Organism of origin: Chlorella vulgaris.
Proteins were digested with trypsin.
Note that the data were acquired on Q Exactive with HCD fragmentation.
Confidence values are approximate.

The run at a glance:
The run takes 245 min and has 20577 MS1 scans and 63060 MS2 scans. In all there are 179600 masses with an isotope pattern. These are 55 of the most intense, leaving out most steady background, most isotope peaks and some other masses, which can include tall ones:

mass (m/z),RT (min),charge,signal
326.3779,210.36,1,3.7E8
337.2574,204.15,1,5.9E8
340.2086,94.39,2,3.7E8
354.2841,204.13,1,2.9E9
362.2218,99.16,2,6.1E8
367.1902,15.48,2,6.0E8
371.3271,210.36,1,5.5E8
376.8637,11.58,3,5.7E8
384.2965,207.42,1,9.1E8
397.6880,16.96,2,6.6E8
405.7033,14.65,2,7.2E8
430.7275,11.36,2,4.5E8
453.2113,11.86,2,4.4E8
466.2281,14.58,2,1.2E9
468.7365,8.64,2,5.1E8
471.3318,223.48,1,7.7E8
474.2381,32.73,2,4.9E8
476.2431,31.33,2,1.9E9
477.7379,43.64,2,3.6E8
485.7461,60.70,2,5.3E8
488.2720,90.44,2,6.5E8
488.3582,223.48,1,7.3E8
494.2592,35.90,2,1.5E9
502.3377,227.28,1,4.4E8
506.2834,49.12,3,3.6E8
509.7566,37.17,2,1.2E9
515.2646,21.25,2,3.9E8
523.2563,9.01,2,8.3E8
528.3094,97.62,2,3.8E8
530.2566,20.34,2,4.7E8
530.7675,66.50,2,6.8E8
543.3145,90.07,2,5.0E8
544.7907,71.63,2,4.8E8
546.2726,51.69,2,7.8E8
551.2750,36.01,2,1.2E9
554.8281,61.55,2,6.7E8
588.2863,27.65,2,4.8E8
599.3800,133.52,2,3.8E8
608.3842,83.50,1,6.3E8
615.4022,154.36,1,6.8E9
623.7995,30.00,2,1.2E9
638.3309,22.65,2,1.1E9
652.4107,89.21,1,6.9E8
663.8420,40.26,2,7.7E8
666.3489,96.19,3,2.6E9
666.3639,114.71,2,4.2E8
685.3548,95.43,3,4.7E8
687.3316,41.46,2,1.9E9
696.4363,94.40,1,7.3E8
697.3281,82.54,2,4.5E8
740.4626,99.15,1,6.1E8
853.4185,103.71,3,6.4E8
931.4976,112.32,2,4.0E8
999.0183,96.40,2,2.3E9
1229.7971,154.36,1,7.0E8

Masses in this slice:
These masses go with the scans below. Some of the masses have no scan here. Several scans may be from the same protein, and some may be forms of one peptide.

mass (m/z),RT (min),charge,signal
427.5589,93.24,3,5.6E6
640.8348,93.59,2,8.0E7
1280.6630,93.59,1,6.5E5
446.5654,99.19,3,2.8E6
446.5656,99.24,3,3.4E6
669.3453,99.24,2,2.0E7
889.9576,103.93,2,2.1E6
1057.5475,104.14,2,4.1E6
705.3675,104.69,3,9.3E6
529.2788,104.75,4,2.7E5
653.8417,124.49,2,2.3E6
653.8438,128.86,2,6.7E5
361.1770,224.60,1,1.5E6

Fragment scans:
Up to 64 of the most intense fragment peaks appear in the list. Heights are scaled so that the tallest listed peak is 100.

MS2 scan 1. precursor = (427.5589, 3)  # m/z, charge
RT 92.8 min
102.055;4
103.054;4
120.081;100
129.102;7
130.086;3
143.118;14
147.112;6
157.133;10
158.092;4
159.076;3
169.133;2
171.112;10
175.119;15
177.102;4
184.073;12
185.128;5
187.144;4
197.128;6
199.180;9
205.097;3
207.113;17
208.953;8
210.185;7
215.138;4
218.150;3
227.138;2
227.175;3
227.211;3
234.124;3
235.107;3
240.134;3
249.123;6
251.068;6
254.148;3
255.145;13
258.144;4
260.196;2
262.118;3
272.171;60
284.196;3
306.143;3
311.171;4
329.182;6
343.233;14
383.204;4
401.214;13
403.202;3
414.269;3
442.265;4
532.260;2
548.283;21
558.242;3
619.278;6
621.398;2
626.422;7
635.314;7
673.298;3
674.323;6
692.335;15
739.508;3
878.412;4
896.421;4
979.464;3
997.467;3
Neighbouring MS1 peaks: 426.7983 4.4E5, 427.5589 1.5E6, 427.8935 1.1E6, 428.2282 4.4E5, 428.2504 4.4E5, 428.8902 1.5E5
Assignment: VAITGFGSFEPR
Estimated probability: 99%
Competing matches: none found
From: Uncharacterized protein (D9Q98_005558, A0A9D4TM70)
Peak identities: 102.055 [immonium E], 120.081 [immonium F], 143.118 [a2], 157.133 [internal AI-CO], 158.092 [y1-NH3], 159.076 [internal TG], 171.112 [b2], 175.119 [y1], 177.102 [internal GF-CO], 185.128 [internal AI], 187.144 [internal IT-CO], 197.128 [internal IT-H2O], 205.097 [internal GF], 207.113 [internal SF-CO], 215.138 [internal IT], 235.107 [internal SF], 255.145 [y2-NH3], 262.118 [internal GFG], 272.171 [y2], 284.196 [b3], 306.143 [internal TGF], 383.204 [y3-H2O], 401.214 [y3], 414.269 [a5], 442.265 [b5], 548.283 [y4], 635.314 [y5], 674.323 [y6-H2O], 692.335 [y6], 878.412 [y8-H2O], 896.421 [y8], 979.464 [y9-H2O], 997.467 [y9]

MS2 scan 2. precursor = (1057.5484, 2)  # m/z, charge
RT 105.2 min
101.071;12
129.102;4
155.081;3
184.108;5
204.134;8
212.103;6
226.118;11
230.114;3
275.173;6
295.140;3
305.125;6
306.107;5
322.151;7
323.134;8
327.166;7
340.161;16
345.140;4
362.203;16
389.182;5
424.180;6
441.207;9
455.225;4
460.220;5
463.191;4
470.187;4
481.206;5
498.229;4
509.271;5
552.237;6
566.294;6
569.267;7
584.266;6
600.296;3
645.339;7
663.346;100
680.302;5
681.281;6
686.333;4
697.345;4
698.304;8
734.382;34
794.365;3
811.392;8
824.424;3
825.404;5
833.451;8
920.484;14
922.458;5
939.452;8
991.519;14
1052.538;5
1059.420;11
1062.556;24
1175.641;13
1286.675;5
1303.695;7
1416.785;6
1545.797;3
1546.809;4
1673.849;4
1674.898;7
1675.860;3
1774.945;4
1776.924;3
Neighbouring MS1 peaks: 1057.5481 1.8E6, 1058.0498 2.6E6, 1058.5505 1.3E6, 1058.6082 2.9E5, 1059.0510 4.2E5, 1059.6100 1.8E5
Assignment: NPQTGAELQIAASVAPGFSAGK
Estimated probability: 99%
Competing matches: none found
From: Uncharacterized protein (D9Q98_005558, A0A9D4TM70)
Peak identities: 101.071 [immonium Q], 129.102 [y1-H2O], 155.081 [internal PG], 184.108 [a2], 204.134 [y2], 212.103 [b2], 226.118 [internal PQ], 230.114 [internal QT], 275.173 [y3], 322.151 [b3-H2O], 323.134 [b3-NH3], 327.166 [internal PQT], 340.161 [b3], 362.203 [y4], 389.182 [internal PGFS], 424.180 [b4-NH3], 441.207 [b4], 455.225 [internal PQTGA], 460.220 [internal PGFSA], 481.206 [b5-NH3], 498.229 [b5], 509.271 [y5], 552.237 [b6-NH3], 566.294 [y6], 569.267 [b6], 584.266 [internal PQTGAE], 645.339 [y7-H2O], 663.346 [y7], 680.302 [b7-H2O], 681.281 [b7-NH3], 698.304 [b7], 734.382 [y8], 794.365 [b8-NH3], 811.392 [b8], 833.451 [y9], 920.484 [y10], 939.452 [b9], 991.519 [y11], 1052.538 [b10], 1062.556 [y12], 1175.641 [y13], 1286.675 [y14-NH3], 1303.695 [y14], 1416.785 [y15], 1774.945 [y19]

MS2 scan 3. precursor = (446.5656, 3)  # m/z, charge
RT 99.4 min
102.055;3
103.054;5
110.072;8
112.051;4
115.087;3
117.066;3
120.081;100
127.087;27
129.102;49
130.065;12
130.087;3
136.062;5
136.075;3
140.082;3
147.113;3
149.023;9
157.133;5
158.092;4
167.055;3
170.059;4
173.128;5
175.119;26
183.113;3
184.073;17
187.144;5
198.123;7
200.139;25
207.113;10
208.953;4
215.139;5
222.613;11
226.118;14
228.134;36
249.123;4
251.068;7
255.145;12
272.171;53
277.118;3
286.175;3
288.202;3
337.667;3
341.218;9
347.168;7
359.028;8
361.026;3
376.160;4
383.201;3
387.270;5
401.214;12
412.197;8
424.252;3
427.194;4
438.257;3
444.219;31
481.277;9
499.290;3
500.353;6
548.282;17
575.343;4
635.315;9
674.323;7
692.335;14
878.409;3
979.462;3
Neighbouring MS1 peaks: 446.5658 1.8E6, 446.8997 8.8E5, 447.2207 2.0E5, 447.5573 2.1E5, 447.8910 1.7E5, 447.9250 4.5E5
Against scan 1, the neutral mass is about 57.02 Da heavier. Shared peaks include scan 1's y1, y2, y3, y4, y5 and y6. Shifted by that mass: scan 1's b2 to 228.134, b3 to 341.218, b5 to 499.290.
Assignment: [Carbamidomethyl]-VAITGFGSFEPR
Estimated probability: 70%
Competing matches: none found
From: Uncharacterized protein (D9Q98_005558, A0A9D4TM70), if the peptide is right
Peak identities: 102.055 [immonium E], 120.081 [immonium F], 129.102 [a1], 158.092 [y1-NH3], 175.119 [y1], 187.144 [internal IT-CO], 200.139 [a2], 215.139 [internal IT], 228.134 [b2], 249.123 [internal FE-CO], 255.145 [y2-NH3], 272.171 [y2], 277.118 [internal FE], 286.175 [internal AIT], 337.667 [y6-H2O++], 341.218 [b3], 383.201 [y3-H2O], 401.214 [y3], 424.252 [b4-H2O], 481.277 [b5-H2O], 499.290 [b5], 548.282 [y4], 635.315 [y5], 674.323 [y6-H2O], 692.335 [y6], 878.409 [y8-H2O], 979.462 [y9-H2O]

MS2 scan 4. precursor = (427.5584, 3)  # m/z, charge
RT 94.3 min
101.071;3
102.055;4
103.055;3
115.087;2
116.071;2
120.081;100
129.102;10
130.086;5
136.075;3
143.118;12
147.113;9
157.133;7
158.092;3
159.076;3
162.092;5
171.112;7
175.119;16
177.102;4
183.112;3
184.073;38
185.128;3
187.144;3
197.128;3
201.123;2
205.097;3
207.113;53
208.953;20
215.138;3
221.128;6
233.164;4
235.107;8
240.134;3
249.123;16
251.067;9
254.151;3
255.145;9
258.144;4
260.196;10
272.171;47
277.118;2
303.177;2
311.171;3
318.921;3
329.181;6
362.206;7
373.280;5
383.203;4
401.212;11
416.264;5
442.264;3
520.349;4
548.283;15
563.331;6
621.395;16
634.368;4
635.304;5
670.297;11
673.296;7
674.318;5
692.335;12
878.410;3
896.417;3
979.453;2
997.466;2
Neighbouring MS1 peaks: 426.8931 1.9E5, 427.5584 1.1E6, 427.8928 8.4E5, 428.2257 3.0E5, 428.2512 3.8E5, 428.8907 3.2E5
Same precursor as scan 1, but 2 min later. The peaks in common include scan 1's y1, y2, y3, y4, y5, y6, y8 and y9.
Assignment: VAITGFGSFEPR
Estimated probability: 99%
Competing matches: none found
From: Uncharacterized protein (D9Q98_005558, A0A9D4TM70)
Peak identities: 102.055 [immonium E], 120.081 [immonium F], 143.118 [a2], 157.133 [internal AI-CO], 158.092 [y1-NH3], 159.076 [internal TG], 171.112 [b2], 175.119 [y1], 177.102 [internal GF-CO], 185.128 [internal AI], 187.144 [internal IT-CO], 197.128 [internal IT-H2O], 205.097 [internal GF], 207.113 [internal SF-CO], 215.138 [internal IT], 235.107 [internal SF], 249.123 [internal FE-CO], 255.145 [y2-NH3], 272.171 [y2], 277.118 [internal FE], 383.203 [y3-H2O], 401.212 [y3], 442.264 [b5], 548.283 [y4], 635.304 [y5], 674.318 [y6-H2O], 692.335 [y6], 878.410 [y8-H2O], 896.417 [y8], 979.453 [y9-H2O], 997.466 [y9]

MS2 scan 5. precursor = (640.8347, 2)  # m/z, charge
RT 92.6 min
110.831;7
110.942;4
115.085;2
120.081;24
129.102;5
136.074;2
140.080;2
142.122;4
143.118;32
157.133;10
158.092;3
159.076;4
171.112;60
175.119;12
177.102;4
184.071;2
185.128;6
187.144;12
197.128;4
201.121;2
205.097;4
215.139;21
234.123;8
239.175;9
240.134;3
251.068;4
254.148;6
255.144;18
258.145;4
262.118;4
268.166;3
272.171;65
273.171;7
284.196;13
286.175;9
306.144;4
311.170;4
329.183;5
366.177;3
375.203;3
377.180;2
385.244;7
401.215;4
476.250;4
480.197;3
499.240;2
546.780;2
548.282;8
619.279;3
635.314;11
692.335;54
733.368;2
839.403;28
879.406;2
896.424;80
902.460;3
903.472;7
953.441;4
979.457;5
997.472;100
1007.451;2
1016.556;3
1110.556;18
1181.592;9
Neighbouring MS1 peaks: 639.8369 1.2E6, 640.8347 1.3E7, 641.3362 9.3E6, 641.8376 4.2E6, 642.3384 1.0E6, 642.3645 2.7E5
The same neutral mass as scan 1, at another charge and at about the same time. Recurring here: that scan's y1, y2, y3, y4, y5, y6, y8 and y9.
Assignment: VAITGFGSFEPR
Estimated probability: 99%
Competing matches: none found
From: Uncharacterized protein (D9Q98_005558, A0A9D4TM70)
Peak identities: 120.081 [immonium F], 143.118 [a2], 157.133 [internal AI-CO], 158.092 [y1-NH3], 159.076 [internal TG], 171.112 [b2], 175.119 [y1], 177.102 [internal GF-CO], 185.128 [internal AI], 187.144 [internal IT-CO], 197.128 [internal IT-H2O], 205.097 [internal GF], 215.139 [internal IT], 255.144 [y2-NH3], 262.118 [internal GFG], 268.166 [internal AIT-H2O], 272.171 [y2], 284.196 [b3], 286.175 [internal AIT], 306.144 [internal TGF], 385.244 [b4], 401.215 [y3], 499.240 [y9++], 546.780 [y10-H2O++], 548.282 [y4], 635.314 [y5], 692.335 [y6], 839.403 [y7], 879.406 [y8-NH3], 896.424 [y8], 979.457 [y9-H2O], 997.472 [y9], 1110.556 [y10], 1181.592 [y11]

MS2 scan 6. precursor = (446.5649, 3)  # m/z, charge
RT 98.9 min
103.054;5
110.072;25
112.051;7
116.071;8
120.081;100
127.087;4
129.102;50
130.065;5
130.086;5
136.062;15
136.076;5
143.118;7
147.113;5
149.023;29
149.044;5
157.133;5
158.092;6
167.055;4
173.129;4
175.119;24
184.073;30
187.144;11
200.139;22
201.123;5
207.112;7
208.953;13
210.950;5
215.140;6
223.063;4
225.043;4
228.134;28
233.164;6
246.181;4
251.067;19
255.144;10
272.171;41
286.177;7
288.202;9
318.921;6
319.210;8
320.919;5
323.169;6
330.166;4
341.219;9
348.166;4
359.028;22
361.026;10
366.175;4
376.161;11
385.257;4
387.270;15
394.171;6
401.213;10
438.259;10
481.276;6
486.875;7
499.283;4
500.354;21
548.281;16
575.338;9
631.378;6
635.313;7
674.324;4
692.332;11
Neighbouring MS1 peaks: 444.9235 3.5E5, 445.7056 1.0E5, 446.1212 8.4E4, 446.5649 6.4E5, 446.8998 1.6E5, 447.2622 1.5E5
Relative to scan 1, the neutral mass is about 57.02 Da heavier. Shared peaks include that scan's y1, y2, y3, y4, y5 and y6. Shifted by that mass: scan 1's b2 to 228.134, b3 to 341.219, b5 to 499.283.
Assignment: [Carbamidomethyl]-VAITGFGSFEPR
Estimated probability: 75%
Competing matches: none found
From: Uncharacterized protein (D9Q98_005558, A0A9D4TM70), if the peptide is right
Peak identities: 120.081 [immonium F], 129.102 [a1], 158.092 [y1-NH3], 175.119 [y1], 187.144 [internal IT-CO], 200.139 [a2], 215.140 [internal IT], 228.134 [b2], 255.144 [y2-NH3], 272.171 [y2], 286.177 [internal AIT], 341.219 [b3], 401.213 [y3], 481.276 [b5-H2O], 499.283 [b5], 548.281 [y4], 635.313 [y5], 674.324 [y6-H2O], 692.332 [y6]

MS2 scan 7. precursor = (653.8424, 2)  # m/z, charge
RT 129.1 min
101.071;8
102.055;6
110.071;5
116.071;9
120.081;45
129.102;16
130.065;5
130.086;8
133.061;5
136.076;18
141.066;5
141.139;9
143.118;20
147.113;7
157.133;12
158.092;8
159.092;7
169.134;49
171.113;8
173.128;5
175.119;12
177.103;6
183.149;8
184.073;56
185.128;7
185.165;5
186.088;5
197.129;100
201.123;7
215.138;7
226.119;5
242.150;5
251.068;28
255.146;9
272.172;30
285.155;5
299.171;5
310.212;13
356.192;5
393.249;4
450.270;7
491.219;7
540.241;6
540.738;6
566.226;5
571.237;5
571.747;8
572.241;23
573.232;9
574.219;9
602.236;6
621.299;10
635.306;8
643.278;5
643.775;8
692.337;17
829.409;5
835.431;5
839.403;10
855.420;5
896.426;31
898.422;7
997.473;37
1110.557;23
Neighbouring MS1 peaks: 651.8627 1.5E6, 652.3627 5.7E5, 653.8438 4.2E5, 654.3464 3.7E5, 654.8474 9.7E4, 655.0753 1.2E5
Against scan 1, the neutral mass is about 26.02 Da heavier. Recurring here: that scan's y1, y2, y6, y8 and y9. Moved by the same mass: scan 1's b2 to 197.129, b3 to 310.212.
Assignment: [Delta:H(2)C(2)]-VAITGFGSFEPR
Estimated probability: 85%
Competing matches: none found
From: Uncharacterized protein (D9Q98_005558, A0A9D4TM70)
Peak identities: 102.055 [immonium E], 120.081 [immonium F], 157.133 [internal AI-CO], 158.092 [y1-NH3], 169.134 [a2], 175.119 [y1], 185.128 [internal AI], 197.129 [b2], 215.138 [internal IT], 255.146 [y2-NH3], 272.172 [y2], 310.212 [b3], 393.249 [b4-H2O], 450.270 [b5-H2O], 692.337 [y6], 839.403 [y7], 896.426 [y8], 997.473 [y9], 1110.557 [y10]

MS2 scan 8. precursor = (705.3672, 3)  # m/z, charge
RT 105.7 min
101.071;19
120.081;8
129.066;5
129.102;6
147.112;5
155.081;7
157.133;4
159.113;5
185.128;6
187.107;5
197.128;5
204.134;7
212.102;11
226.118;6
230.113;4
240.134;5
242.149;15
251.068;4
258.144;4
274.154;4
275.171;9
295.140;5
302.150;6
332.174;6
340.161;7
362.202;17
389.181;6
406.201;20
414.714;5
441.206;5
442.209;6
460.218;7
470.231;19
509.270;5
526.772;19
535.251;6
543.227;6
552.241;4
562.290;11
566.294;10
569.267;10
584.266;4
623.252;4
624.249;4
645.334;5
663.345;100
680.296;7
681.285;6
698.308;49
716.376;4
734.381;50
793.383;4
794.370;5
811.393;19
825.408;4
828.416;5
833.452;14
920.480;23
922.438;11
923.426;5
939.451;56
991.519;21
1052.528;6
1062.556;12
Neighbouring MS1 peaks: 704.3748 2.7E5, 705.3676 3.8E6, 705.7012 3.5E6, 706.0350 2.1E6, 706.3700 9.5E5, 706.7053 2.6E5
Same neutral mass as scan 2, in a different charge state. The peaks in common include that scan's y5, y6, y7, y8, y9, y10, y11 and y12.
Assignment: NPQTGAELQIAASVAPGFSAGK
Estimated probability: 98%
Competing matches: none found
From: Uncharacterized protein (D9Q98_005558, A0A9D4TM70)
Peak identities: 101.071 [immonium Q], 120.081 [immonium F], 129.066 [internal GA], 129.102 [y1-H2O], 147.112 [y1], 155.081 [internal PG], 157.133 [internal IA-CO], 185.128 [internal IA], 187.107 [y2-NH3], 204.134 [y2], 212.102 [b2], 226.118 [internal PQ], 230.113 [internal QT], 242.149 [internal LQ], 258.144 [y3-NH3], 275.171 [y3], 302.150 [internal PGF], 332.174 [y7++], 340.161 [b3], 362.202 [y4], 389.181 [internal PGFS], 441.206 [b4], 460.218 [internal PGFSA], 509.270 [y5], 552.241 [b6-NH3], 566.294 [y6], 569.267 [b6], 584.266 [internal PQTGAE], 645.334 [y7-H2O], 663.345 [y7], 680.296 [b7-H2O], 681.285 [b7-NH3], 698.308 [b7], 716.376 [y8-H2O], 734.381 [y8], 793.383 [b8-H2O], 794.370 [b8-NH3], 811.393 [b8], 833.452 [y9], 920.480 [y10], 939.451 [b9], 991.519 [y11], 1052.528 [b10], 1062.556 [y12]

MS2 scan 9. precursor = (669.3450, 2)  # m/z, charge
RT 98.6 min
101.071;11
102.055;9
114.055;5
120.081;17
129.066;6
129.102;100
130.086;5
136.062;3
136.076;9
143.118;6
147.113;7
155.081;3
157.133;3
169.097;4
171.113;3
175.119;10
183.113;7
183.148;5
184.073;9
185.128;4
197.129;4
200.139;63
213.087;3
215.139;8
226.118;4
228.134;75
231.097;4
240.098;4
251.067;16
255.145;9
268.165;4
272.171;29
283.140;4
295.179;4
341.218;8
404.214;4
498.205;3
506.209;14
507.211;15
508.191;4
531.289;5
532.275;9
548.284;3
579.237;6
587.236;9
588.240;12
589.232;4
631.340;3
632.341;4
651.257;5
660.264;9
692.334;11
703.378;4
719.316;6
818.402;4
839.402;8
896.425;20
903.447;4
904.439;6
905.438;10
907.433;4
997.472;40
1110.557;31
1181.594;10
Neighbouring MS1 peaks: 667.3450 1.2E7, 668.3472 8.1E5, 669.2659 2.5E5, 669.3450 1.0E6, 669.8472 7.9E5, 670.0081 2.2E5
Relative to scan 1, the neutral mass is about 57.02 Da heavier. Shared peaks include that scan's y1, y2, y4, y6, y8 and y9. Shifted by that mass: that scan's b2 to 228.134, b3 to 341.218.
Assignment: [Carbamidomethyl]-VAITGFGSFEPR
Estimated probability: 85%
Competing matches: none found
From: Uncharacterized protein (D9Q98_005558, A0A9D4TM70)
Peak identities: 102.055 [immonium E], 120.081 [immonium F], 129.102 [a1], 157.133 [internal AI-CO], 175.119 [y1], 185.128 [internal AI], 197.129 [internal IT-H2O], 200.139 [a2], 215.139 [internal IT], 228.134 [b2], 255.145 [y2-NH3], 272.171 [y2], 341.218 [b3], 548.284 [y4], 692.334 [y6], 703.378 [b7], 839.402 [y7], 896.425 [y8], 997.472 [y9], 1110.557 [y10], 1181.594 [y11]

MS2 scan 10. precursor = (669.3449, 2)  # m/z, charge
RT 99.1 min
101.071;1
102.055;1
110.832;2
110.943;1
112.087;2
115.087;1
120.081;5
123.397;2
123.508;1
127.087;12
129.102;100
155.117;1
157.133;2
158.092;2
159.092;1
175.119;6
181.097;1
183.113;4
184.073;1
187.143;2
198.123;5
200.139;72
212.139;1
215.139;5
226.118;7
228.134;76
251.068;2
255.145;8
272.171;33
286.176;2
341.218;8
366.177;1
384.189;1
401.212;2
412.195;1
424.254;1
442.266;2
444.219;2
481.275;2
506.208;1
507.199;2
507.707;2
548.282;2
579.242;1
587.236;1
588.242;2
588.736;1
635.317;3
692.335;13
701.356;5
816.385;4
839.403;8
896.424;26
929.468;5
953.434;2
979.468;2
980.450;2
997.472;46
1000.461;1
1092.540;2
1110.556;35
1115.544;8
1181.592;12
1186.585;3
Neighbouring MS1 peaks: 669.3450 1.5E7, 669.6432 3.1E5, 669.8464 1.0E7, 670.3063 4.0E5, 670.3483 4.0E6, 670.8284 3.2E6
The same precursor as scan 9. The peaks in common include scan 9's y2, y4, y6, y7, y8, y9, y10 and y11.
Assignment: [Carbamidomethyl]-VAITGFGSFEPR
Estimated probability: 80%
Competing matches: none found
From: Uncharacterized protein (D9Q98_005558, A0A9D4TM70), if the peptide is right
Peak identities: 102.055 [immonium E], 112.087 [immonium R-NH3], 120.081 [immonium F], 129.102 [a1], 158.092 [y1-NH3], 175.119 [y1], 187.143 [internal IT-CO], 200.139 [a2], 215.139 [internal IT], 228.134 [b2], 255.145 [y2-NH3], 272.171 [y2], 286.176 [internal AIT], 341.218 [b3], 384.189 [y3-NH3], 401.212 [y3], 424.254 [b4-H2O], 442.266 [b4], 481.275 [b5-H2O], 548.282 [y4], 635.317 [y5], 692.335 [y6], 839.403 [y7], 896.424 [y8], 979.468 [y9-H2O], 980.450 [y9-NH3], 997.472 [y9], 1092.540 [y10-H2O], 1110.556 [y10], 1181.592 [y11]

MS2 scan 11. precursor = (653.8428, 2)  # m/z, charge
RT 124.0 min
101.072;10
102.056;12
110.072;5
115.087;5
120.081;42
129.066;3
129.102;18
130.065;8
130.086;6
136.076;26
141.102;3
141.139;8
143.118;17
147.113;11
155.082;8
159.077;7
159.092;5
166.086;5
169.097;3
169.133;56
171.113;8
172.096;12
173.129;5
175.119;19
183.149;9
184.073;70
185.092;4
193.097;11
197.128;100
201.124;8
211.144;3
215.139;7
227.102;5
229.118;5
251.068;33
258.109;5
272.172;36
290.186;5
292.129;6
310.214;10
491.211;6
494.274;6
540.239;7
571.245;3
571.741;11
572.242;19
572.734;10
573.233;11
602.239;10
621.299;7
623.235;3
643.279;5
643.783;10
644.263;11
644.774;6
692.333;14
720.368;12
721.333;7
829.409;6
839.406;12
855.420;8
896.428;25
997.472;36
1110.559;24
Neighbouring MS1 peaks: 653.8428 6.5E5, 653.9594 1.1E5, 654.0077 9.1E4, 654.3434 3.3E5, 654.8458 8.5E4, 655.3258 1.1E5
The same precursor as scan 7, but 5 min earlier. Shared peaks include scan 7's b3, y1, y2, y6, y7, y8, y9 and y10.
Assignment: [Delta:H(2)C(2)]-VAITGFGSFEPR
Estimated probability: 85%
Competing matches: none found
From: Uncharacterized protein (D9Q98_005558, A0A9D4TM70)
Peak identities: 102.056 [immonium E], 120.081 [immonium F], 159.077 [internal TG], 169.133 [a2], 175.119 [y1], 197.128 [b2], 215.139 [internal IT], 227.102 [internal EP], 272.172 [y2], 292.129 [internal FGS], 310.214 [b3], 692.333 [y6], 839.406 [y7], 896.428 [y8], 997.472 [y9], 1110.559 [y10]

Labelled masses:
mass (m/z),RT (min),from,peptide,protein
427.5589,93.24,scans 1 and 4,VAITGFGSFEPR,Uncharacterized protein (A0A9D4TM70)
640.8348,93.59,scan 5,VAITGFGSFEPR,Uncharacterized protein (A0A9D4TM70)
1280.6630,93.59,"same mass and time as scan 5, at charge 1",VAITGFGSFEPR,Uncharacterized protein (A0A9D4TM70)
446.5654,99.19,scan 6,[Carbamidomethyl]-VAITGFGSFEPR (uncertain),"Uncharacterized protein (A0A9D4TM70), if the peptide is right"
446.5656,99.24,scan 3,[Carbamidomethyl]-VAITGFGSFEPR (uncertain),"Uncharacterized protein (A0A9D4TM70), if the peptide is right"
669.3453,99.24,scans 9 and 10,[Carbamidomethyl]-VAITGFGSFEPR,Uncharacterized protein (A0A9D4TM70)
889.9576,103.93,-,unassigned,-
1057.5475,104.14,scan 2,NPQTGAELQIAASVAPGFSAGK,Uncharacterized protein (A0A9D4TM70)
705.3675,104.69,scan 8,NPQTGAELQIAASVAPGFSAGK,Uncharacterized protein (A0A9D4TM70)
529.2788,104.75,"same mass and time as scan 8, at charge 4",NPQTGAELQIAASVAPGFSAGK,Uncharacterized protein (A0A9D4TM70)
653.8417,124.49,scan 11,[Delta:H(2)C(2)]-VAITGFGSFEPR,Uncharacterized protein (A0A9D4TM70)
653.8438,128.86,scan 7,[Delta:H(2)C(2)]-VAITGFGSFEPR,Uncharacterized protein (A0A9D4TM70)
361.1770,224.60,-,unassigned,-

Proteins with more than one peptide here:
- Scans 1, 2, 4, 5, 7, 8, 9 and 11: 2 peptides of Uncharacterized protein (D9Q98_005558, A0A9D4TM70). These scans cover residues 84-95 and 104-125 of its 137 residues. Scans 3, 6 and 10 may belong here too.